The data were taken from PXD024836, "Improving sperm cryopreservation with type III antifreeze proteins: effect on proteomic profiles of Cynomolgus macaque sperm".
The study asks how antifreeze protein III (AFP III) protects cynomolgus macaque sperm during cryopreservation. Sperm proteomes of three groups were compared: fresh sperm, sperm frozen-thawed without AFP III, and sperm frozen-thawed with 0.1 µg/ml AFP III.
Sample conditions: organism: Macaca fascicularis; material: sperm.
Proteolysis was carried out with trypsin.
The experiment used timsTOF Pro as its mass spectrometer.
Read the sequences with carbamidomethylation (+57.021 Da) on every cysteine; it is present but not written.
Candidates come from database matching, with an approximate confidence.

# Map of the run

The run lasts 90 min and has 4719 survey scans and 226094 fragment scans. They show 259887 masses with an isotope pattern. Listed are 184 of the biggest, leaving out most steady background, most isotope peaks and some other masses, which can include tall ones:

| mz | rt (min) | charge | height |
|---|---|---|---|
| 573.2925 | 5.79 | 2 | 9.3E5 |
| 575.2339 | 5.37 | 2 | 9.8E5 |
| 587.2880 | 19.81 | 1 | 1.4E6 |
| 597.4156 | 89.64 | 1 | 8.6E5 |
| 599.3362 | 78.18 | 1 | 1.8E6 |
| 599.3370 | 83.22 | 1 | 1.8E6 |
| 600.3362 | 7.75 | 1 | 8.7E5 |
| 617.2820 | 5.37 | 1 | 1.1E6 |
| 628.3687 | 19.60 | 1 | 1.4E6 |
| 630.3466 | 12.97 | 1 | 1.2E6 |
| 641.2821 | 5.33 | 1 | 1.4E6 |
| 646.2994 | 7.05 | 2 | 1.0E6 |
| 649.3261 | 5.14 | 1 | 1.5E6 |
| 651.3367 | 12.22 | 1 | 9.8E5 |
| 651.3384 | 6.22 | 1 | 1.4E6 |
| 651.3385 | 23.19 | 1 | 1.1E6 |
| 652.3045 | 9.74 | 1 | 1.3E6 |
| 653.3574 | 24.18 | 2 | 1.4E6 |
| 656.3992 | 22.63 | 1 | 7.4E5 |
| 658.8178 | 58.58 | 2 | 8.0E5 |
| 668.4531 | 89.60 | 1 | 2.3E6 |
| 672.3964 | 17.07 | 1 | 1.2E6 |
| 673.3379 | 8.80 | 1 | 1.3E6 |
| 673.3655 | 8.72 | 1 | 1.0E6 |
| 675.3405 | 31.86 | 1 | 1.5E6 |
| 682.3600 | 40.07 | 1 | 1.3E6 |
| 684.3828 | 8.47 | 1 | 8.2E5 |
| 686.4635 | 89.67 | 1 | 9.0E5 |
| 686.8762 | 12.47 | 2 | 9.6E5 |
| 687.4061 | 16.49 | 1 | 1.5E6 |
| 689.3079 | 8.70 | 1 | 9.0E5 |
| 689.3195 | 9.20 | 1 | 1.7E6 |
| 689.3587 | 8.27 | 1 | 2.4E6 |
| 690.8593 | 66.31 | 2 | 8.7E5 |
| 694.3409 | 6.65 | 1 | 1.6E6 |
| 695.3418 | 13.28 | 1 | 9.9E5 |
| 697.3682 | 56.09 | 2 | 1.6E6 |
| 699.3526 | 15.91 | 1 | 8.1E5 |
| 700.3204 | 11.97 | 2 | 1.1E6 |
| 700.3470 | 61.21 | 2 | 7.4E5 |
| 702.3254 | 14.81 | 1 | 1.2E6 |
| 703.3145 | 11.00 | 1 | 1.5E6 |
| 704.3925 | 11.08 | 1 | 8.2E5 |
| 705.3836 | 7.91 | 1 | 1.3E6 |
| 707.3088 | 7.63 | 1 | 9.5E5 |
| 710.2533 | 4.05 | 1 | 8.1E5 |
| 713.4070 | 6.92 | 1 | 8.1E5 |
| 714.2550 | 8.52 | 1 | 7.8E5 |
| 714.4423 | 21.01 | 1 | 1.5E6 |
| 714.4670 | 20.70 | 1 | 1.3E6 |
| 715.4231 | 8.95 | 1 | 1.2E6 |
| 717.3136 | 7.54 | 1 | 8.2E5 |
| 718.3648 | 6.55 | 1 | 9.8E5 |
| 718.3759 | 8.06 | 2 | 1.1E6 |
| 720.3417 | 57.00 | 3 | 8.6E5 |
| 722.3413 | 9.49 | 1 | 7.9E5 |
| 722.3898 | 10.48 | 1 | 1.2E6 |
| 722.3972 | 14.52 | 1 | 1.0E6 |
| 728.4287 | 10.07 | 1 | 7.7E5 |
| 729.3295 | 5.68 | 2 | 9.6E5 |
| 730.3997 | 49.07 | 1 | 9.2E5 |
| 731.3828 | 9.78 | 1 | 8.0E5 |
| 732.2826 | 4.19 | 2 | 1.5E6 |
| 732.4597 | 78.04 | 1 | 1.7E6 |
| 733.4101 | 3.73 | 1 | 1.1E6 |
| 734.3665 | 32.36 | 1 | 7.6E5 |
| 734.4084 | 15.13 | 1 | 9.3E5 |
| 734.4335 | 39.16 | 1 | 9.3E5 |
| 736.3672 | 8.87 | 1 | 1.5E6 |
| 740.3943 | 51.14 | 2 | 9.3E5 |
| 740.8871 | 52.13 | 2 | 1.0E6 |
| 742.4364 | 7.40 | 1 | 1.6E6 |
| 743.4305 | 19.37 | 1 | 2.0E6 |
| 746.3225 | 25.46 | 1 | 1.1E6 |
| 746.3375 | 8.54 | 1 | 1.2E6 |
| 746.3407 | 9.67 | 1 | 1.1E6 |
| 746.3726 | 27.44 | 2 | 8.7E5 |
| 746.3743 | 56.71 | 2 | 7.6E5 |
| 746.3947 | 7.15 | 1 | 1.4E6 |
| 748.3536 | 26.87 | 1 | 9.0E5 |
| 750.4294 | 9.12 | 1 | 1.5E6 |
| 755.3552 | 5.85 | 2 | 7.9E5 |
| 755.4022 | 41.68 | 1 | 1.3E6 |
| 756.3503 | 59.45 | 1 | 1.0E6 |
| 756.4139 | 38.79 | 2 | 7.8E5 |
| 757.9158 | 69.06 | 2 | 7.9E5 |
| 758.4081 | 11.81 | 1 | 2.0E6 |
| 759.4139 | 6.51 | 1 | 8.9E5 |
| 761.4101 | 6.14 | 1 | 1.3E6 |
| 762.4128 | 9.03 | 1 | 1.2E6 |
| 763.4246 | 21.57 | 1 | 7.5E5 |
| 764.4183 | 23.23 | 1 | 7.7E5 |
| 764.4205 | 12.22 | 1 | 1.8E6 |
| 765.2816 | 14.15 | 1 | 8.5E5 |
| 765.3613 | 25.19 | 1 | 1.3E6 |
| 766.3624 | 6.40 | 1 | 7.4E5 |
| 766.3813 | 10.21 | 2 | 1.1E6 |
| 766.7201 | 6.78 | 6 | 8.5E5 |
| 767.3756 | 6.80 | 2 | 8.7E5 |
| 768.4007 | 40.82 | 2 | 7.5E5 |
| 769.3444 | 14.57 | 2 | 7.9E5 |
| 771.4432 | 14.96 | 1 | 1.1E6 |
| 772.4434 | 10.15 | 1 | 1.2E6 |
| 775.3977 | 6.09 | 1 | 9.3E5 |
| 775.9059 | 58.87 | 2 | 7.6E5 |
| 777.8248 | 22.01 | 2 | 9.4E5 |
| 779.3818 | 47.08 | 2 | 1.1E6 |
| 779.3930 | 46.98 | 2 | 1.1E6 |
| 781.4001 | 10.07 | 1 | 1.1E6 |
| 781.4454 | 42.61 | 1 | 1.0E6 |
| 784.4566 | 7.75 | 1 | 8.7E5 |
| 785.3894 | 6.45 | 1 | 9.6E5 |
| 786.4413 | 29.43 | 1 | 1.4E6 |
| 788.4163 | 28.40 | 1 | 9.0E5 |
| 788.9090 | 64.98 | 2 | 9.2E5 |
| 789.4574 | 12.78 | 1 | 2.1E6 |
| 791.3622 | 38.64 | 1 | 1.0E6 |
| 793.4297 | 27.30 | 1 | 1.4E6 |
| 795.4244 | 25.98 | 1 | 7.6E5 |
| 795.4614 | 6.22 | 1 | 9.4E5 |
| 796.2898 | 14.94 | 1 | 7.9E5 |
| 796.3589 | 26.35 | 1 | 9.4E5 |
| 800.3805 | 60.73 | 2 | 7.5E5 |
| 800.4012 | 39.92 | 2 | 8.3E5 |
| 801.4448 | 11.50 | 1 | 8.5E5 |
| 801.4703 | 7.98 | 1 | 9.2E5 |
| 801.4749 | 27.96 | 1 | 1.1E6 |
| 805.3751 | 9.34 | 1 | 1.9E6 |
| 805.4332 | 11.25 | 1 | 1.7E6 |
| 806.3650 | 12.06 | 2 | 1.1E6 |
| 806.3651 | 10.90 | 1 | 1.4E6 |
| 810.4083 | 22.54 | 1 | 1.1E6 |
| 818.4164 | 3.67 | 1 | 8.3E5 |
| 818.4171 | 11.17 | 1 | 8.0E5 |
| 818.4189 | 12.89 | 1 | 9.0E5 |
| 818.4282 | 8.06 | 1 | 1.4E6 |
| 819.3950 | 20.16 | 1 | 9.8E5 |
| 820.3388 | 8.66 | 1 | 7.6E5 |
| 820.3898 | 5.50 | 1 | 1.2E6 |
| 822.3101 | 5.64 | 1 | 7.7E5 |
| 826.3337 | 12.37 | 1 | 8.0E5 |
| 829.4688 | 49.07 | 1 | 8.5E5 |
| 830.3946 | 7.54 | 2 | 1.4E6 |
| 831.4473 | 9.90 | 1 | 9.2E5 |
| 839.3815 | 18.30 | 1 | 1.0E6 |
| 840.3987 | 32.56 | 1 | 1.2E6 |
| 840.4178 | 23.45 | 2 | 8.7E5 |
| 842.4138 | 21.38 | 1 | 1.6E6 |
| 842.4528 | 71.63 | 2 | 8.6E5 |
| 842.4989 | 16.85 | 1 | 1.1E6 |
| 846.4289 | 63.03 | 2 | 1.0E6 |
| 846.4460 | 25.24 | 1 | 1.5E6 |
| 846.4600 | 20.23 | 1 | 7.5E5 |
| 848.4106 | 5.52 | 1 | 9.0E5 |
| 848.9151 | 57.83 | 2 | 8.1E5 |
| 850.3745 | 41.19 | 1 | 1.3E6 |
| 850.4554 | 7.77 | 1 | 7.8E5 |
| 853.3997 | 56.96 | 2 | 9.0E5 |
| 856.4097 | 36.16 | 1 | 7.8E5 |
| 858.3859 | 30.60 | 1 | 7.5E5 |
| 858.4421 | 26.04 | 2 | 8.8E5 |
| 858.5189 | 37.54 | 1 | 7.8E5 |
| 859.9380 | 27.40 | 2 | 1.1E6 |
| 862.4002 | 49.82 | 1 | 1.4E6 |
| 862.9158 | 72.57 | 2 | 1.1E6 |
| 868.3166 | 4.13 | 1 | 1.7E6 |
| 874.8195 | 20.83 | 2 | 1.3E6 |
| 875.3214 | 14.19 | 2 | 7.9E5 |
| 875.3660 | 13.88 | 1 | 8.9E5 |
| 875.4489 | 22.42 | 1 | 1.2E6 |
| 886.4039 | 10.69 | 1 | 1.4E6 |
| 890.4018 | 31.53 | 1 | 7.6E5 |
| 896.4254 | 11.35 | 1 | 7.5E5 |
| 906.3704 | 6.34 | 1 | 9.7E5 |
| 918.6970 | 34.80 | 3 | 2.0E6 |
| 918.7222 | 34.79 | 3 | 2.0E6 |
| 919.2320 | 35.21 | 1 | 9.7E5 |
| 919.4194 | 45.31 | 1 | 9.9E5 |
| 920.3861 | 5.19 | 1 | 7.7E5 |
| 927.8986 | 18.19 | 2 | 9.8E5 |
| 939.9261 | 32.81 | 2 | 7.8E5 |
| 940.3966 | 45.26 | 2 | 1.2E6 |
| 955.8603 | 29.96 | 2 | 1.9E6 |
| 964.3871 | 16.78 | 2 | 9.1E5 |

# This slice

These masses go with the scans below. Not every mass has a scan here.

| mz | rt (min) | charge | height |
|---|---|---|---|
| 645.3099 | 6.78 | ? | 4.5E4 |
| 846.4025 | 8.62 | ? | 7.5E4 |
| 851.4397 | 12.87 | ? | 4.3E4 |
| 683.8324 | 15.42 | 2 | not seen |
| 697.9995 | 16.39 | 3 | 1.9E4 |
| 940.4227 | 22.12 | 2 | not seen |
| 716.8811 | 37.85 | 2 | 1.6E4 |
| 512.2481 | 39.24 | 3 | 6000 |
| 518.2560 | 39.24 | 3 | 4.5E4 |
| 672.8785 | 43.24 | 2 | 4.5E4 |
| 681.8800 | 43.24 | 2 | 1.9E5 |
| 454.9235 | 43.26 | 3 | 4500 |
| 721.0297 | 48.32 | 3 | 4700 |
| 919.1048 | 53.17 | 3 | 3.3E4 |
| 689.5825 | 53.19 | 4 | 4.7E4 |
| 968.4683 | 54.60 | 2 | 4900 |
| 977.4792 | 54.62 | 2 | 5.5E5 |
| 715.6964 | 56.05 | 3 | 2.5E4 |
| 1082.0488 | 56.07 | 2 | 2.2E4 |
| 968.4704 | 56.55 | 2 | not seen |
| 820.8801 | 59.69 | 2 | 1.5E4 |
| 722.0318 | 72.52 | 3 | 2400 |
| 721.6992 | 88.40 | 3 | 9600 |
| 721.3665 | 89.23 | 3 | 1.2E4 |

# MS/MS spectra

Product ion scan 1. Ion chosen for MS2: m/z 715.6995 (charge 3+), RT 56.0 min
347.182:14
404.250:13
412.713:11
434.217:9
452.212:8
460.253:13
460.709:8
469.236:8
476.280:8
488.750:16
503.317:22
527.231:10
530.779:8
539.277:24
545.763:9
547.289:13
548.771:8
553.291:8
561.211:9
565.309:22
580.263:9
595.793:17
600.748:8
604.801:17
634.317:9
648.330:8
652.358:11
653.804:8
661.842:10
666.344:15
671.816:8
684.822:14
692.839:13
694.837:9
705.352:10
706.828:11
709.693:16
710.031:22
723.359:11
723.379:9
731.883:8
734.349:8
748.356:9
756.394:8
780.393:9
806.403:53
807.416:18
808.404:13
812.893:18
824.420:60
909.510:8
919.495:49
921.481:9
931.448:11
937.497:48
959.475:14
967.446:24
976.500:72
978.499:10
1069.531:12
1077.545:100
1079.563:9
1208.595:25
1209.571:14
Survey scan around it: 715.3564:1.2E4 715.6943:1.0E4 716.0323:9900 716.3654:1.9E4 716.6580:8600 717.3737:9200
Fragment annotation:
y4: 404.250
y5: 503.317
y9: 976.500
y9 2+: 488.750
y10: 1077.545
y10 2+: 539.277
y11: 1208.595
y11 2+: 604.801
y18 2+: 959.475
b4: 452.212
b5: 565.309
b6: 666.344
b7: 723.379
b8: 824.420
b8 2+: 412.713
b9: 937.497
b14 2+: 748.356
y10-NH3 2+: 530.779
y11-H2O 2+: 595.793
b3-H2O: 347.182
b4-H2O: 434.217
b5-H2O: 547.289
b6-H2O: 648.330
b7-H2O: 705.352
b8-H2O: 806.403
b9-H2O: 919.495
b9-H2O 2+: 460.253
b15-H2O 2+: 812.893
a9: 909.510
parent-H2O 3+: 709.693
parent-NH3 3+: 710.031
Leading candidate: NLHSITGTLMTDT[Dehydrated]QFVSAVK
P(correct): 50%
Other possibilities: NLHSITGTLMTD[Dehydrated]TQFVSAVK - 35%
Positional isomers that this scan does not fully resolve.

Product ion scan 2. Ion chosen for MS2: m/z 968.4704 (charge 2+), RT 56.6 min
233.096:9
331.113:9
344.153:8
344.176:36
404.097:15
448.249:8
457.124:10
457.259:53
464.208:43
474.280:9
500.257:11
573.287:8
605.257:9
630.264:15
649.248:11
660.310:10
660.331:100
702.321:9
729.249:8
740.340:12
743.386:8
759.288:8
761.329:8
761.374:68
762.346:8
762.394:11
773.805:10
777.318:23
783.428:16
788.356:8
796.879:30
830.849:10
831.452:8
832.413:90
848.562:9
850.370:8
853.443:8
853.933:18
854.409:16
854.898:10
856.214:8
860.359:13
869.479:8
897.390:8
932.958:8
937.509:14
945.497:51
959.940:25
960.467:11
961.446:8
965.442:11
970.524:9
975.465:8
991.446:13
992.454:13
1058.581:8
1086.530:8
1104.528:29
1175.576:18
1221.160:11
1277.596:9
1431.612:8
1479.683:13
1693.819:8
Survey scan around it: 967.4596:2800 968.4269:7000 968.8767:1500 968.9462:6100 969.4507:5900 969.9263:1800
Fragment annotation: none made
Leading candidate: no confident match

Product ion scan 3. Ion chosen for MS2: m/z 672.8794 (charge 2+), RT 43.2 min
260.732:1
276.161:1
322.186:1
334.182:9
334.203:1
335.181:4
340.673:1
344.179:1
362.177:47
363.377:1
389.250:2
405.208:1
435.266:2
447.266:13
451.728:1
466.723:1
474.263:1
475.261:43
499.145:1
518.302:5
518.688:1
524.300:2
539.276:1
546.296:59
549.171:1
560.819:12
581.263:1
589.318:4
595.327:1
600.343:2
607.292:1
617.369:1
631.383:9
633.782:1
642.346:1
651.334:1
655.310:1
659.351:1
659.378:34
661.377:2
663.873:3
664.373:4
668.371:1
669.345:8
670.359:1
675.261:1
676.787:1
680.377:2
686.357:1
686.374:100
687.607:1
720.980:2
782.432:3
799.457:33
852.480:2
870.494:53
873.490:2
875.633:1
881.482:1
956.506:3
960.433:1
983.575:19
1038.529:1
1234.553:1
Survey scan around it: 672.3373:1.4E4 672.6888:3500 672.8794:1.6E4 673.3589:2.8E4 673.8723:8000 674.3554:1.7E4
Fragment annotation:
y2: 276.161
y3: 389.250
y5: 589.318
y6: 686.374
y7: 799.457
y8: 870.494
y9: 983.575
y10 2+: 560.819
b3: 362.177
b4: 475.261
b5: 546.296
b6: 659.378
b9: 956.506
y6-H2O: 668.371
y6-NH3: 669.345
y6-NH3 2+: 335.181
y7-NH3: 782.432
y8-H2O: 852.480
a3: 334.182
a4: 447.266
a5: 518.302
a6: 631.383
parent-H2O 2+: 663.873
int. EIT: 344.179
int. LHLA: 435.266
parent-H2O 2+ 13C: 664.373
Leading candidate: [Glu->pyro-Glu]-ELHLAIPAEITR
P(correct): 75%

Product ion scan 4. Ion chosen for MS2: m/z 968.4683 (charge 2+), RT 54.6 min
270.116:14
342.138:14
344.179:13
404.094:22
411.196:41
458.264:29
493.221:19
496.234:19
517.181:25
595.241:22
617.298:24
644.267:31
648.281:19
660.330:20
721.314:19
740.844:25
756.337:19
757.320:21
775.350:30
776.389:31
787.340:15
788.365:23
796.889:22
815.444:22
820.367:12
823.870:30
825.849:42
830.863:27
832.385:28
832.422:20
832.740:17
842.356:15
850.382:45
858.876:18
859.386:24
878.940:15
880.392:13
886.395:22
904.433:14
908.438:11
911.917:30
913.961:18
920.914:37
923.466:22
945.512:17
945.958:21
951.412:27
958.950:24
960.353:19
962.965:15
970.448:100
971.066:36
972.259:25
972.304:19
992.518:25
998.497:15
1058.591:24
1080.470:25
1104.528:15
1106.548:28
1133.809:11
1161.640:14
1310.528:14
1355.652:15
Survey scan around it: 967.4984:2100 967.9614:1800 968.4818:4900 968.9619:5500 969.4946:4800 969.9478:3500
Fragment annotation: none made
Leading candidate: unknown

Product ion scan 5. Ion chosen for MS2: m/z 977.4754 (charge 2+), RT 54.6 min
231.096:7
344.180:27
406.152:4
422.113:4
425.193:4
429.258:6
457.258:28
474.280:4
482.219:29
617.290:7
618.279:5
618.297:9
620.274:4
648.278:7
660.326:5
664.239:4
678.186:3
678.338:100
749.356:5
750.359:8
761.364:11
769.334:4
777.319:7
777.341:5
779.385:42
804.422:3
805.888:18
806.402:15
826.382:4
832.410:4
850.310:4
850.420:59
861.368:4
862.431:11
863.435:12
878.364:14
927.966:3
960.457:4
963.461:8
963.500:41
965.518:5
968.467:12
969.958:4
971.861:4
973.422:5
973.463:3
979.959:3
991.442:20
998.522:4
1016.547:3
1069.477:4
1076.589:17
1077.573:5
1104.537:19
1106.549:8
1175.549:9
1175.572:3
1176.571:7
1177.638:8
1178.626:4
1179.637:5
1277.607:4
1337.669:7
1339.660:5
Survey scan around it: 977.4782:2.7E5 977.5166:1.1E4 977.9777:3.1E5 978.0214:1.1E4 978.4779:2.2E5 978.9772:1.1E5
Fragment annotation:
y3: 425.193
y4: 482.219
y6: 678.338
y7: 779.385
y8: 850.420
y9: 963.500
y10: 1076.589
y11: 1177.638
y12: 1337.669
y13 2+: 749.356
y14 2+: 805.888
y15 2+: 862.431
b2: 231.096
b3: 344.180
b4: 457.258
b5: 617.290
b6: 777.319
b7: 878.364
b8: 991.442
b9: 1104.537
b10: 1175.572
y6-H2O: 660.326
y7-H2O: 761.364
y8-H2O: 832.410
b8-H2O: 973.422
parent-H2O 2+: 968.467
int. CCT: 422.113
Leading candidate: TEIICCTLIATPVGYDK
P(correct): 99%

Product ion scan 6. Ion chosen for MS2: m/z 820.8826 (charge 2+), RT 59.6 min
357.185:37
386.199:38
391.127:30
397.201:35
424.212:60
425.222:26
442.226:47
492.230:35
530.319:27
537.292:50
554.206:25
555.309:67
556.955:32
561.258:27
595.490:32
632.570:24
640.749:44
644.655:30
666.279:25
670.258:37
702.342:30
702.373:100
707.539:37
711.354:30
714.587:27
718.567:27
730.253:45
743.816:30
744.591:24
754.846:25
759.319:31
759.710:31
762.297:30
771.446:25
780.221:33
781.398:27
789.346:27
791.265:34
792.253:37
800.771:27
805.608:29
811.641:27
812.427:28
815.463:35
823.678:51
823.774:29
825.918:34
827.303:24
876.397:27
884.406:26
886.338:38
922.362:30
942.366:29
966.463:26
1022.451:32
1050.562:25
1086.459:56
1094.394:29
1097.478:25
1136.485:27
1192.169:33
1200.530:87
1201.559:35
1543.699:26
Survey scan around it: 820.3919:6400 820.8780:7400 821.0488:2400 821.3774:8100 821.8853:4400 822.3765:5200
Fragment annotation:
y5: 666.279
y8: 1086.459
y13: 1543.699
b5: 442.226
b6: 555.309
b7: 702.373
b8: 815.463
y3-H2O: 386.199
y6-CH4SO: 762.297
y7-NH3: 922.362
y8-CH4SO: 1022.451
b5-H2O: 424.212
b6-H2O: 537.292
int. DM[Oxidation]Q: 391.127
Leading candidate: PGSSILFLCDM[Oxidation]QEK
P(correct): 75%

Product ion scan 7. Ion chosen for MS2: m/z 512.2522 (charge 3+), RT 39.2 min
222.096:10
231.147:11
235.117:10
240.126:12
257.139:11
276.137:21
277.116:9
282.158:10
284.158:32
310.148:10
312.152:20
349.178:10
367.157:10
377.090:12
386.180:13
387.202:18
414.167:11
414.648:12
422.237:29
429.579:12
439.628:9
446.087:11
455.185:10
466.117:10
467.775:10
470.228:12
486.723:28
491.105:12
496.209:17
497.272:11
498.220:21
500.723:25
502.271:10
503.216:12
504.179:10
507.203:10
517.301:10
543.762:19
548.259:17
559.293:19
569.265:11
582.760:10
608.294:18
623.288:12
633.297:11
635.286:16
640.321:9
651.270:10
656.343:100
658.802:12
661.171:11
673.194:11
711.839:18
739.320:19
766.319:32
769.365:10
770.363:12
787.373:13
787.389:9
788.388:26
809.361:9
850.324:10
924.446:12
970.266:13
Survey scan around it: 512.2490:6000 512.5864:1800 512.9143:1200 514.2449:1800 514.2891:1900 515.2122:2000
Fragment annotation:
y3: 422.237
y4: 559.293
y5: 656.343
y6: 787.389
y7: 924.446
b3: 312.152
y6-NH3: 770.363
b9-H2O 2+: 548.259
a3: 284.158
int. WHM: 455.185
int. HMPH: 503.216
Leading candidate: LDT[Dehydrated]LWHMPHFQK
P(correct): 50%
Other possibilities: LD[Dehydrated]TLWHMPHFQK - 35%
Positional isomers that this scan does not fully resolve.

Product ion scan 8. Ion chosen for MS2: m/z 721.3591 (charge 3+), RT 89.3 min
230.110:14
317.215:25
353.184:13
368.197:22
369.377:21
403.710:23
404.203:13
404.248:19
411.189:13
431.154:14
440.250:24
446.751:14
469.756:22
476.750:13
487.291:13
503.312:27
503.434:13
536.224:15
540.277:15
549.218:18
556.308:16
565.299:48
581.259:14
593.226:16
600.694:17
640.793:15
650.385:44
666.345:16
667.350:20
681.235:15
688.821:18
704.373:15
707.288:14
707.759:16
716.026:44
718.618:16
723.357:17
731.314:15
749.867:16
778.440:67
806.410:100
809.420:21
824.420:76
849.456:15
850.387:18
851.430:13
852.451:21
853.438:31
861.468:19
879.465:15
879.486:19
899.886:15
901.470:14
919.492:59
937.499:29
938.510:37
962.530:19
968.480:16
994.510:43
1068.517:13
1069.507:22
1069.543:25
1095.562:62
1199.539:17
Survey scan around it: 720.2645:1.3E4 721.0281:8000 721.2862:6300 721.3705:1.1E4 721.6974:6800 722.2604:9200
Fragment annotation: none made
Leading candidate: no confident match

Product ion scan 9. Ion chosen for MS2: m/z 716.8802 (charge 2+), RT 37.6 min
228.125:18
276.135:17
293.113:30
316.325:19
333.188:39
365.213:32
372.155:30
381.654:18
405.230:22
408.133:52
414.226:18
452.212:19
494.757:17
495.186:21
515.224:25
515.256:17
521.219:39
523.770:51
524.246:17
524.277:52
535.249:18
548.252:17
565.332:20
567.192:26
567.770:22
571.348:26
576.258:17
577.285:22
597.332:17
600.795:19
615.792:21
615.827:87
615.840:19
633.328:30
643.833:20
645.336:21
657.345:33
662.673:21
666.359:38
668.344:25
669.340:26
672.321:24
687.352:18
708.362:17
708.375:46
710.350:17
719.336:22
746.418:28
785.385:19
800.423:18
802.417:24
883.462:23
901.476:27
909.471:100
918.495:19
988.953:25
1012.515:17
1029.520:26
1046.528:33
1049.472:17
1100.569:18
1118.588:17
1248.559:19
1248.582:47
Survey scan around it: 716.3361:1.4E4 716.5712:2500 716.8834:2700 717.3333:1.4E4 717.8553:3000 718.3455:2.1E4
Fragment annotation:
y2: 333.188
y5: 633.328
y6: 746.418
y7: 909.471
y8: 1046.528
y8 2+: 523.770
y10 2+: 615.840
y11 2+: 666.359
b5: 524.277
b6: 687.352
b7: 800.423
b8: 901.476
b9: 1029.520
b10: 1100.569
b11 2+: 643.833
y4-NH3: 515.256
y11-H2O 2+: 657.345
b6-H2O: 669.340
b8-H2O: 883.462
b9-NH3: 1012.515
parent-NH3 2+: 708.375
Leading candidate: TTLAHYITQAWK
P(correct): 99%

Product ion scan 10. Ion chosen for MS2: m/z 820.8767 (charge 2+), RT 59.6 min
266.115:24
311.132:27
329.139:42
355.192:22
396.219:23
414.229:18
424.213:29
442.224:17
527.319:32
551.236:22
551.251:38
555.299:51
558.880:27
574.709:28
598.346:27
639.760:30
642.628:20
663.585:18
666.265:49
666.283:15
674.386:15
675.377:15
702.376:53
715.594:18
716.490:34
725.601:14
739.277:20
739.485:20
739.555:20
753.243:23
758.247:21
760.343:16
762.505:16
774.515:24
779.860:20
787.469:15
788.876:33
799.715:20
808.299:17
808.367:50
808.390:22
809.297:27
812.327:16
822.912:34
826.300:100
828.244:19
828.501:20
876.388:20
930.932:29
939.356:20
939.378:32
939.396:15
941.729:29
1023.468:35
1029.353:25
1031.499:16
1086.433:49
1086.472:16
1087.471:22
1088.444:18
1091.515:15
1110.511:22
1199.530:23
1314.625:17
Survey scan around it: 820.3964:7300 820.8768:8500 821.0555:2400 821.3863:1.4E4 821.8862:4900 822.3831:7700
Fragment annotation:
y4: 551.251
y5: 666.283
y6: 826.300
y7: 939.396
y8: 1086.472
y9: 1199.530
b4: 329.139
b5: 442.224
b6: 555.299
b7: 702.376
y6-H2O: 808.299
b4-H2O: 311.132
b5-H2O: 424.213
a5: 414.229
a6: 527.319
a7: 674.386
parent-CH4SO 2+: 788.876
y8 13C: 1087.471
Leading candidate: PGSSILFLCDM[Oxidation]QEK
P(correct): 99%

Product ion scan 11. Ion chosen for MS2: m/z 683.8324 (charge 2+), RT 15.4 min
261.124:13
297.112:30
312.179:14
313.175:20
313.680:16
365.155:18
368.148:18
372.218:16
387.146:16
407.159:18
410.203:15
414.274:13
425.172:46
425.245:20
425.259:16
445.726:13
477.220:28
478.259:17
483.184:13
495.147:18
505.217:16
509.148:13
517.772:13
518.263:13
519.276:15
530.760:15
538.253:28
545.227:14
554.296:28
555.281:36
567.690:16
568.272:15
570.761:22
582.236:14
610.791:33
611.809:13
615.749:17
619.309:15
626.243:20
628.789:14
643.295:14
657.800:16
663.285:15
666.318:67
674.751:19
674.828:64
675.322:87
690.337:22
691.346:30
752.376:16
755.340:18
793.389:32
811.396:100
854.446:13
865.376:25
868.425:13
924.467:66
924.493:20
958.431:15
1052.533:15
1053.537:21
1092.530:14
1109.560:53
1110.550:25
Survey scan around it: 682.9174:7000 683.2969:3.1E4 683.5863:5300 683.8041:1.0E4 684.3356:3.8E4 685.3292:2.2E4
Fragment annotation:
y2: 312.179
y3: 425.259
y4: 554.296
y6: 811.396
y7: 924.493
y8: 1052.533
y9: 1109.560
y9 2+: 555.281
y10 2+: 619.309
y6-H2O: 793.389
y8-H2O 2+: 517.772
y8-NH3 2+: 518.263
y9-NH3: 1092.530
y10-NH3 2+: 610.791
b3-H2O: 297.112
b4-H2O: 425.172
b5-H2O: 538.253
b6-H2O: 666.318
parent-H2O 2+: 674.828
parent-NH3 2+: 675.322
int. QEE: 387.146
Leading candidate: EQGQLQEELHR
P(correct): 99%

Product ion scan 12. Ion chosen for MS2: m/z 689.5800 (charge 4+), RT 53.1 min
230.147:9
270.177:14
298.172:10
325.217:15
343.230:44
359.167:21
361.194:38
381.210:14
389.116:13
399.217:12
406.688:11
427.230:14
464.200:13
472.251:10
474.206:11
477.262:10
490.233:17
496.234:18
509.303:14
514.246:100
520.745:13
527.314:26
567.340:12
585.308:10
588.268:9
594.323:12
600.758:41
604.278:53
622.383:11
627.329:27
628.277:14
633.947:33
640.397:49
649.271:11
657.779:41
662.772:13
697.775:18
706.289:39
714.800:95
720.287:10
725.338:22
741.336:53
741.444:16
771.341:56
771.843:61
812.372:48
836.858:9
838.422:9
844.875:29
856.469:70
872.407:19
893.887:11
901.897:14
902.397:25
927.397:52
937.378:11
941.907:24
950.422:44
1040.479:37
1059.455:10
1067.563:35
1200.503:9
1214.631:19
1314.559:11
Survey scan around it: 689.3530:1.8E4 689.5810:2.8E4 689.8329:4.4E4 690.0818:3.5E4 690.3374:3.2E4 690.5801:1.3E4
Fragment annotation:
y2: 361.194
y3: 490.233
y4: 604.278
y5: 741.336
y6: 812.372
y6 2+: 406.688
y7: 927.397
y7 2+: 464.200
y8: 1040.479
y8 2+: 520.745
y9: 1200.503
y9 2+: 600.758
y10: 1314.559
y10 2+: 657.779
y11 2+: 714.800
y12 2+: 771.341
y13 2+: 844.875
y14 2+: 901.897
y15 2+: 950.422
y15 3+: 633.947
b2: 230.147
b3: 343.230
b5: 527.314
b6: 640.397
b7: 741.444
b8: 856.469
b9 2+: 477.262
b10: 1067.563
b11: 1214.631
y10-NH3 2+: 649.271
y11-NH3 2+: 706.289
y15-NH3 2+: 941.907
b3-H2O: 325.217
b5-H2O: 509.303
b6-H2O: 622.383
int. IPS: 298.172
int. PNF: 359.167
int. NNC: 389.116
int. PSIT: 399.217
int. PNFI: 472.251
int. PSITD: 514.246
y12 2+ 13C: 771.843
y14 2+ 13C: 902.397
Leading candidate: TKIPSITDPNFINNCLDAHNEWR
P(correct): 99%

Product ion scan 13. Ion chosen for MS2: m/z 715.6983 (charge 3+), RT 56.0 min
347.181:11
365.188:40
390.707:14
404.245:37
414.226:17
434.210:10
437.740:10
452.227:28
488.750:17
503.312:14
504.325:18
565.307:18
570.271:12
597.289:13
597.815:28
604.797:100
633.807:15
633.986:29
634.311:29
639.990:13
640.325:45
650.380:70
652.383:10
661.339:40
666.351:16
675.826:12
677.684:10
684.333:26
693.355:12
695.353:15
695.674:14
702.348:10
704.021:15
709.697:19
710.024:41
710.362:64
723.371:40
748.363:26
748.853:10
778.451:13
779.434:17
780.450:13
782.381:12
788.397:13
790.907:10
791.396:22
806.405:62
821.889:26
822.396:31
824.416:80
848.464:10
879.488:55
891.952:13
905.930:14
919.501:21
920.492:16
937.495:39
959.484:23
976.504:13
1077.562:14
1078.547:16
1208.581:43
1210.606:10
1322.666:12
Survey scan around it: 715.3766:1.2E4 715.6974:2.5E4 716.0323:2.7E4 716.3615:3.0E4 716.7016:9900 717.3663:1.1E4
Fragment annotation:
y4: 404.245
y5: 503.312
y6: 650.380
y7: 778.451
y8: 879.488
y9: 976.504
y9 2+: 488.750
y10: 1077.562
y11: 1208.581
y11 2+: 604.797
y12 2+: 661.339
y15 2+: 790.907
y18 2+: 959.484
y18 3+: 639.990
y19 3+: 677.684
b3: 365.188
b4: 452.227
b5: 565.307
b6: 666.351
b7: 723.371
b8: 824.416
b9: 937.495
b12 2+: 633.807
b13 2+: 684.333
b14 2+: 748.363
b15 2+: 821.889
y15-NH3 2+: 782.381
b3-H2O: 347.181
b4-H2O: 434.210
b8-H2O: 806.405
b9-H2O: 919.501
b9-NH3: 920.492
b13-NH3 2+: 675.826
b17-H2O 2+: 905.930
parent-H2O 3+: 709.697
parent-NH3 3+: 710.024
parent-NH3 3+ 13C: 710.362
b15 2+ 13C: 822.396
Leading candidate: NLHSITGTLMTD[Dehydrated]TQFVSAVK
P(correct): 60%
Other possibilities: NLHSITGTLMT[Dehydrated]DTQFVSAVK - 30%
Positional isomers that this scan does not fully resolve.

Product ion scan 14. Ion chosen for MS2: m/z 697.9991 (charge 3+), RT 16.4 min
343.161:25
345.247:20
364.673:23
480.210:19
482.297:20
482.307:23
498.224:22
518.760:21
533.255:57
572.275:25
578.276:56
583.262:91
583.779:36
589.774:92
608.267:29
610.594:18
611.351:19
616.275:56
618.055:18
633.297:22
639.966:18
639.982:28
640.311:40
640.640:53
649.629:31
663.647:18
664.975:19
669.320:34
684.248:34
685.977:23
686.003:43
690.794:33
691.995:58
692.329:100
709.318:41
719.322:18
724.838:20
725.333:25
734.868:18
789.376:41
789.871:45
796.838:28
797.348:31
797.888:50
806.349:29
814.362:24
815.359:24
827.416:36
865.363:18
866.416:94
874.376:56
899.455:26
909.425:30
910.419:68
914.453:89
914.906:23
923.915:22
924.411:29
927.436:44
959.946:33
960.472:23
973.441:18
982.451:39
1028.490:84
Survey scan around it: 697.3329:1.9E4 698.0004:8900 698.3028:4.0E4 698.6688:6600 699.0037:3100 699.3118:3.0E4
Fragment annotation:
y3: 345.247
y4: 482.307
y5: 611.351
y7: 827.416
y8: 914.453
y9: 1028.490
y14 2+: 797.888
y15 2+: 866.416
y17 3+: 639.982
b5: 498.224
b8: 814.362
b9: 927.436
b11 2+: 589.774
b12 2+: 633.297
b13 2+: 690.794
b16 2+: 874.376
b17 2+: 923.915
b18 2+: 973.441
y13-NH3 2+: 725.333
y14-NH3 2+: 789.376
b4-H2O: 343.161
b5-H2O: 480.210
b6-H2O: 608.267
b7-H2O: 709.318
b8-NH3: 797.348
b9-H2O: 909.425
b9-NH3: 910.419
b15-H2O 2+: 796.838
b16-H2O 2+: 865.363
b17-H2O 2+: 914.906
a9: 899.455
parent-H2O 3+: 691.995
parent-NH3 3+: 692.329
y17 3+ 13C: 640.311
y14-NH3 2+ 13C: 789.871
b8 13C: 815.359
b17 2+ 13C: 924.411
Leading candidate: SSSVHQTSLHNSDTEHVVK
P(correct): 99%

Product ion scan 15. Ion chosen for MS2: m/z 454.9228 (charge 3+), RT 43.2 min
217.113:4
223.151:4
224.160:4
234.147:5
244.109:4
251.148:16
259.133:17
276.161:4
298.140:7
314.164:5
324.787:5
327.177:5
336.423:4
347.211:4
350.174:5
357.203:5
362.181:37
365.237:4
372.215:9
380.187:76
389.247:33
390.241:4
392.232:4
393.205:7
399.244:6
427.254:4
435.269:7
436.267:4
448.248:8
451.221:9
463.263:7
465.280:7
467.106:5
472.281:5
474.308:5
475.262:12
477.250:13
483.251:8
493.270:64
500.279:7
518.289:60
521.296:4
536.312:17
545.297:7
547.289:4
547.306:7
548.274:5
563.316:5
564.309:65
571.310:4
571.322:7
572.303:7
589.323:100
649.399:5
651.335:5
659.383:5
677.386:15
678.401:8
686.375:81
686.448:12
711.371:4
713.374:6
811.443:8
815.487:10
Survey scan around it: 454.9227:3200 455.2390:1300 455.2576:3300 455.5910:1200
Fragment annotation:
y2: 276.161
y3: 389.247
y4: 518.289
y5: 589.323
y6: 686.375
b3: 380.187
b4: 493.270
b5: 564.309
b6: 677.386
y2-NH3: 259.133
y3-NH3: 372.215
y4-H2O: 500.279
y5-H2O: 571.322
y5-NH3: 572.303
b3-H2O: 362.181
b4-H2O: 475.262
b6-H2O: 659.383
a4: 465.280
a5: 536.312
a6: 649.399
int. LH-CO: 223.151
int. LH: 251.148
int. LHLA: 435.269
Leading candidate: ELHLAIPAEITR
P(correct): 99%

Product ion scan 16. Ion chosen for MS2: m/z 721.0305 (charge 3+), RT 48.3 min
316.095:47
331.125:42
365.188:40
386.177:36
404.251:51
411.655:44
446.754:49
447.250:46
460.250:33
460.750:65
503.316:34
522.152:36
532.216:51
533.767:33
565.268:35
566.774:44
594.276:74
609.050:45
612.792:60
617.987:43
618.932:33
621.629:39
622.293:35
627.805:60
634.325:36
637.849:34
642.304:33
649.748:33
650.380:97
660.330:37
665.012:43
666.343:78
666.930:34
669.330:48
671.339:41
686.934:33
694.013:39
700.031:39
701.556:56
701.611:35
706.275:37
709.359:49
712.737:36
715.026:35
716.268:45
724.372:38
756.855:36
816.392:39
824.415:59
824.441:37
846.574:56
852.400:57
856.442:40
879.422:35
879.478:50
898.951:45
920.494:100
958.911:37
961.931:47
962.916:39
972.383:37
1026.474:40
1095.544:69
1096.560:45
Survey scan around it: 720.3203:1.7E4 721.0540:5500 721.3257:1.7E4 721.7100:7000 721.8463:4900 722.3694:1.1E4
Fragment annotation:
y4: 404.251
y5: 503.316
y6: 650.380
y8: 879.478
y10: 1095.544
y17 2+: 898.951
b3: 365.188
b6: 666.343
b9 2+: 460.250
b10 2+: 533.767
b16 2+: 879.422
y11-H2O 2+: 612.792
y12-H2O 2+: 669.330
parent-H2O 3+: 715.026
Leading candidate: NLHSITGT[Dehydrated]LM[Oxidation]TDTQFVSAVK
P(correct): 20%
Other possibilities: NLHSIT[Dehydrated]GTLM[Oxidation]TDTQFVSAVK - 5%
Positional isomers that this scan does not fully resolve.

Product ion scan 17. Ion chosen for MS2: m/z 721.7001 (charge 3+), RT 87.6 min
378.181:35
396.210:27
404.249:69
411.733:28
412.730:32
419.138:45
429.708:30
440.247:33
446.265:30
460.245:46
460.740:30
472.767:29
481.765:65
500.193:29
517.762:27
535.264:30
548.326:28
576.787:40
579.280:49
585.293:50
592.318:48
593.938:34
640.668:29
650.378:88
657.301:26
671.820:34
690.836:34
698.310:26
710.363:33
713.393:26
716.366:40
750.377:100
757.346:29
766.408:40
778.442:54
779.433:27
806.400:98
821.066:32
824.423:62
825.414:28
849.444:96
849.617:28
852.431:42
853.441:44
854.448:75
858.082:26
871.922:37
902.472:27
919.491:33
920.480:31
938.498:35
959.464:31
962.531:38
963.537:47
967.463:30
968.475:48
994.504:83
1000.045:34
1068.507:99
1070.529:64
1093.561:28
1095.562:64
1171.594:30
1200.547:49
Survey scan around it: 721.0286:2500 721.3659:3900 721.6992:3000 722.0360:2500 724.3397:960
Fragment annotation:
y4: 404.249
y6: 650.378
y7: 778.442
y8 2+: 440.247
y9: 994.504
y10: 1095.562
y18 2+: 968.475
b8: 824.423
b11 2+: 585.293
b18 2+: 959.464
b8-H2O: 806.400
b9-H2O: 919.491
b9-NH3: 920.480
b9-H2O 2+: 460.245
b9-NH3 2+: 460.740
b11-NH3 2+: 576.787
b16-NH3 2+: 871.922
Leading candidate: NLHSITGTLMTDTQFVSAVK
P(correct): 90%

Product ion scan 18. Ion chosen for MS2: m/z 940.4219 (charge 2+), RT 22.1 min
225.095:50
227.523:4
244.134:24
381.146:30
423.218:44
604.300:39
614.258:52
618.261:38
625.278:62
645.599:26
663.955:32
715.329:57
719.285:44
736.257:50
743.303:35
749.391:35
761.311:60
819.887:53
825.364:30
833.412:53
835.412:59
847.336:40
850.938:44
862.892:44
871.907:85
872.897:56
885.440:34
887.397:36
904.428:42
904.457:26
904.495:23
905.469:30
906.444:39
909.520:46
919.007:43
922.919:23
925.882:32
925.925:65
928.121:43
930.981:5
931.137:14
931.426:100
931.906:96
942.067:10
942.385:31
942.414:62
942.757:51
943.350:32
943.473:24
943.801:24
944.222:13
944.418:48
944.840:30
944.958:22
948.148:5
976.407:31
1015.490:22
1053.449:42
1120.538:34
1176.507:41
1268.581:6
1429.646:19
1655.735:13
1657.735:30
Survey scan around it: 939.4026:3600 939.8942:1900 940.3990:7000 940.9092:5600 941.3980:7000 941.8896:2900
Fragment annotation:
y5: 604.300
y7: 833.412
y8: 904.457
y12: 1429.646
y12 2+: 715.329
y14: 1655.735
y15 2+: 871.907
b2: 225.095
b5: 614.258
b6: 761.311
b8: 976.407
y9-NH3: 1015.490
y14-NH3 2+: 819.887
y15-H2O 2+: 862.892
b6-H2O: 743.303
parent-H2O 2+: 931.426
parent-NH3 2+: 931.906
Leading candidate: HSPEYFSQAQTLCSPK
P(correct): 90%

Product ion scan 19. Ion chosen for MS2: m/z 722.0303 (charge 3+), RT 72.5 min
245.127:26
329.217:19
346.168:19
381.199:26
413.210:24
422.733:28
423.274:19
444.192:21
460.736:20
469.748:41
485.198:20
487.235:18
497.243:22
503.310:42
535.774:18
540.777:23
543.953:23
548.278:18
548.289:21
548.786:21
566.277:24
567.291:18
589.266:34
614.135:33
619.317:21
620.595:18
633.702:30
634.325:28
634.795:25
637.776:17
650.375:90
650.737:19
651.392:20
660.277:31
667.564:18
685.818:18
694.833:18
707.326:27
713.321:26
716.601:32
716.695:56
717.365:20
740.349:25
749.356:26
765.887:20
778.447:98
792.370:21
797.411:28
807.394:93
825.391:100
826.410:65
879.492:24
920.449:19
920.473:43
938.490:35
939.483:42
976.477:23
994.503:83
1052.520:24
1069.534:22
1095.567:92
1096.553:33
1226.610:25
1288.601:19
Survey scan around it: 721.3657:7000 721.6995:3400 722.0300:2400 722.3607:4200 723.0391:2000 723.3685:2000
Compared with scan 17, this peptide measures about 0.99 Da heavier. Recurring here: scan 17's y6, y7, y9 and y10.
Fragment annotation:
y5: 503.310
y6: 650.375
y7: 778.447
y8: 879.492
y9: 994.503
y10: 1095.567
y10 2+: 548.289
y11: 1226.610
b8 2+: 413.210
b9: 938.490
b9 2+: 469.748
b10: 1069.534
b5-H2O: 548.278
b7-NH3: 707.326
b8-H2O: 807.394
b9-H2O: 920.473
b10-NH3: 1052.520
b12-NH3 2+: 634.795
b14-NH3 2+: 749.356
y10 2+ 13C: 548.786
Leading candidate: N[Deamidated]LHSITGTLMTDTQFVSAVK
P(correct): 85%

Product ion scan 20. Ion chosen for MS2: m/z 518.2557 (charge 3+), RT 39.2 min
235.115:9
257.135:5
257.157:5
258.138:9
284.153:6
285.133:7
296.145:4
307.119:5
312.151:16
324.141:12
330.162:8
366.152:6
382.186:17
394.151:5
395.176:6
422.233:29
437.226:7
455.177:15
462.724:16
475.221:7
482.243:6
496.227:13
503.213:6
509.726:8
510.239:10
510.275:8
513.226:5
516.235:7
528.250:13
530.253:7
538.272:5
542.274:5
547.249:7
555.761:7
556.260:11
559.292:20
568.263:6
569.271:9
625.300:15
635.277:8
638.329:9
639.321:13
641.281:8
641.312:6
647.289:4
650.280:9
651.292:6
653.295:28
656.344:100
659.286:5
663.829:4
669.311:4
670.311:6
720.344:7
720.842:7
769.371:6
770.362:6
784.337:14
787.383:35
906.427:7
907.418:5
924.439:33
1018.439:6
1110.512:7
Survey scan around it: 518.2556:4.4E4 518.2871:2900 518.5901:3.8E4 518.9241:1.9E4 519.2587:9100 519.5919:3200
Fragment annotation:
y3: 422.233
y4: 559.292
y5: 656.344
y6: 787.383
y7: 924.439
y7 2+: 462.724
y8: 1110.512
y8 2+: 555.761
y11 2+: 720.344
b3: 330.162
y2-H2O: 257.157
y2-NH3: 258.138
y5-NH3: 639.321
y6-NH3: 770.362
y7-NH3: 907.418
y8-NH3 2+: 547.249
b3-H2O: 312.151
int. PH: 235.115
int. HF-CO: 257.135
int. HF: 285.133
int. WH-CO: 296.145
int. WH: 324.141
int. HMP: 366.152
int. LWH: 437.226
int. WHM: 455.177
int. HMPH: 503.213
int. PHFQ: 510.239
int. DTLW: 516.235
int. TLWH: 538.272
int. LWHM: 568.263
y11 2+ 13C: 720.842
Leading candidate: LDTLWHMPHFQK
P(correct): 99%

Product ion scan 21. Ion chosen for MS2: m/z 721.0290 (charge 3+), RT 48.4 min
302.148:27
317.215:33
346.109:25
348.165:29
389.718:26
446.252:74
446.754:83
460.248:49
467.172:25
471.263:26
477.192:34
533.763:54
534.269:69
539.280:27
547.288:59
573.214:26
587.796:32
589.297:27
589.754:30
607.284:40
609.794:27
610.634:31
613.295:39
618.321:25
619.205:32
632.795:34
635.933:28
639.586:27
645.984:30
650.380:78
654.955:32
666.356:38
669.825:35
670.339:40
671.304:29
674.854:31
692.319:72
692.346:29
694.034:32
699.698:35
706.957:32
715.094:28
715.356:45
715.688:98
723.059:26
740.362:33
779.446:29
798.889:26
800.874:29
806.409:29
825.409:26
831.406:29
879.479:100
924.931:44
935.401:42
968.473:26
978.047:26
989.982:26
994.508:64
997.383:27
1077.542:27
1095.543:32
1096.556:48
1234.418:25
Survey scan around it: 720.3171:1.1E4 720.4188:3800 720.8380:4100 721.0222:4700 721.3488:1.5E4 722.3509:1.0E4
Fragment annotation:
y3: 317.215
y6: 650.380
y7 2+: 389.718
y8: 879.479
y9: 994.508
y10: 1095.543
y15 2+: 798.889
b6: 666.356
b8: 806.409
b9 2+: 460.248
b10 2+: 533.763
b13 2+: 692.319
y10-H2O: 1077.542
y10-H2O 2+: 539.280
y11-NH3 2+: 613.295
y12-NH3 2+: 669.825
b3-NH3: 348.165
b5-H2O: 547.288
b12-H2O 2+: 632.795
parent-CH4SO 3+: 699.698
parent-NH3 3+: 715.356
int. LM[Oxidation]TD: 477.192
b10 2+ 13C: 534.269
parent-NH3 3+ 13C: 715.688
Leading candidate: NLHSITGT[Dehydrated]LM[Oxidation]TDTQFVSAVK
P(correct): 30%
Other possibilities: NLHSIT[Dehydrated]GTLM[Oxidation]TDTQFVSAVK - 5%
Positional isomers that this scan does not fully resolve.

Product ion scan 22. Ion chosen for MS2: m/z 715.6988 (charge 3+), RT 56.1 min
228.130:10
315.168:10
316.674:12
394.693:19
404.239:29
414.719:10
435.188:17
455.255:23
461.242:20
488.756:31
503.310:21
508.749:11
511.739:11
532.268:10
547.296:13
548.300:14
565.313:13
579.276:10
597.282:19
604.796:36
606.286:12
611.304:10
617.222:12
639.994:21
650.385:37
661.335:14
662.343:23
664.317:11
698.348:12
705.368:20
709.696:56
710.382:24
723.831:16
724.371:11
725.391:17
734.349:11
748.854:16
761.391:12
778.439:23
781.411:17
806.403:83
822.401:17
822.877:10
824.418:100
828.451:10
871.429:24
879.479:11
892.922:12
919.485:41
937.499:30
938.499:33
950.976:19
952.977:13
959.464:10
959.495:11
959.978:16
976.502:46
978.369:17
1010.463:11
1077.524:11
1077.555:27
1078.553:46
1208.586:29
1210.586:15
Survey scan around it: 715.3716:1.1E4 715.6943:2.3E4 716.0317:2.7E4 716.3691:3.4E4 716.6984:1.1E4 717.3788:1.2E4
Against scan 17, this peptide measures about 18.00 Da lighter. Recurring here: that scan's b8, y4, y6 and y7. Shifted by that mass, divided by the ion's charge: scan 17's y9 to 976.502, y10 to 1077.555, y18 2+ to 959.495.
Fragment annotation:
y4: 404.239
y5: 503.310
y6: 650.385
y7: 778.439
y8: 879.479
y9: 976.502
y9 2+: 488.756
y10: 1077.555
y11: 1208.586
y11 2+: 604.796
y12 2+: 661.335
y18 2+: 959.495
y18 3+: 639.994
b2: 228.130
b5: 565.313
b8: 824.418
b9: 937.499
b16 2+: 871.429
y9-NH3: 959.464
y18-NH3 2+: 950.976
b4-NH3: 435.188
b5-H2O: 547.296
b7-H2O: 705.368
b8-H2O: 806.403
b9-H2O: 919.485
parent-H2O 3+: 709.696
b9 13C: 938.499
Leading candidate: NLHSITGTLMTD[Dehydrated]TQFVSAVK
P(correct): 75%
Other possibilities: NLHSITGTLMTDT[Dehydrated]QFVSAVK - 10%
Positional isomers that this scan does not fully resolve.

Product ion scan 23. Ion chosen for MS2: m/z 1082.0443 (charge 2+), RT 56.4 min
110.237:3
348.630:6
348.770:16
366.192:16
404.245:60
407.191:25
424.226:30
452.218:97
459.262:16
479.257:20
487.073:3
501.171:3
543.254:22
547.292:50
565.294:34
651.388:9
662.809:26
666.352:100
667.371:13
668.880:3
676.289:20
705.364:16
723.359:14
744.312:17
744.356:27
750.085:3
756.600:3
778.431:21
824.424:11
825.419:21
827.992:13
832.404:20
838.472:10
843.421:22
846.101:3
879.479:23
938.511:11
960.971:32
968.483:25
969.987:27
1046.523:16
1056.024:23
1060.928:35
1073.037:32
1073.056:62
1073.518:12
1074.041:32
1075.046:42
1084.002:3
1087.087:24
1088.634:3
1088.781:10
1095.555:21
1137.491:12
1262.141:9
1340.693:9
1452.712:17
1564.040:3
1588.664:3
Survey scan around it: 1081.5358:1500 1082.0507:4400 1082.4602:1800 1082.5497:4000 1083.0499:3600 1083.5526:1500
Same neutral mass as scan 17, in a different charge state, but 31 min earlier. Recurring here: that scan's b8, y4, y7, y10 and y18 2+.
Fragment annotation:
y4: 404.245
y7: 778.431
y8: 879.479
y10: 1095.555
y18 2+: 968.483
b4: 452.218
b5: 565.294
b6: 666.352
b7: 723.359
b8: 824.424
b5-H2O: 547.292
b7-H2O: 705.364
a4: 424.226
parent-H2O 2+: 1073.056
parent-NH3 2+: 1073.518
Leading candidate: NLHSITGTLMTDTQFVSAVK
P(correct): 90%

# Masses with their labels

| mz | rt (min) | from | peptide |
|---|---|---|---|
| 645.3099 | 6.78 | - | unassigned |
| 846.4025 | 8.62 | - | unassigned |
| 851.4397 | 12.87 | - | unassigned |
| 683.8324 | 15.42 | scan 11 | EQGQLQEELHR |
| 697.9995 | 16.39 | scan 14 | SSSVHQTSLHNSDTEHVVK |
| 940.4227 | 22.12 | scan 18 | HSPEYFSQAQTLCSPK |
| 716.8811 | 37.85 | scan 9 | TTLAHYITQAWK |
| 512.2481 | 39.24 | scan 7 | LDT[Dehydrated]LWHMPHFQK (site uncertain) |
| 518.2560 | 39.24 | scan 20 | LDTLWHMPHFQK |
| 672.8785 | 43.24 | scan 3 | [Glu->pyro-Glu]-ELHLAIPAEITR (uncertain) |
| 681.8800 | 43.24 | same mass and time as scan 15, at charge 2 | ELHLAIPAEITR |
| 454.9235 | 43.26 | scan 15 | ELHLAIPAEITR |
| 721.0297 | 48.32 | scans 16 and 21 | NLHSITGT[Dehydrated]LM[Oxidation]TDTQFVSAVK (only a guess) |
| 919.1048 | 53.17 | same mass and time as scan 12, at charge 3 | TKIPSITDPNFINNCLDAHNEWR |
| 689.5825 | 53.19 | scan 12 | TKIPSITDPNFINNCLDAHNEWR |
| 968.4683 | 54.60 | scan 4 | unassigned |
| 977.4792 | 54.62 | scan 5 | TEIICCTLIATPVGYDK |
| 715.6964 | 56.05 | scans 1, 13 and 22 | NLHSITGTLMTD[Dehydrated]TQFVSAVK (site uncertain) |
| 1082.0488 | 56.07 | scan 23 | NLHSITGTLMTDTQFVSAVK |
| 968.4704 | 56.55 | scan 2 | unassigned |
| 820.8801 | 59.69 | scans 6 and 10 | PGSSILFLCDM[Oxidation]QEK |
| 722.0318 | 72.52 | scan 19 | N[Deamidated]LHSITGTLMTDTQFVSAVK |
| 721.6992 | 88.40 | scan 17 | NLHSITGTLMTDTQFVSAVK |
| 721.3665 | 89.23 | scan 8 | unassigned |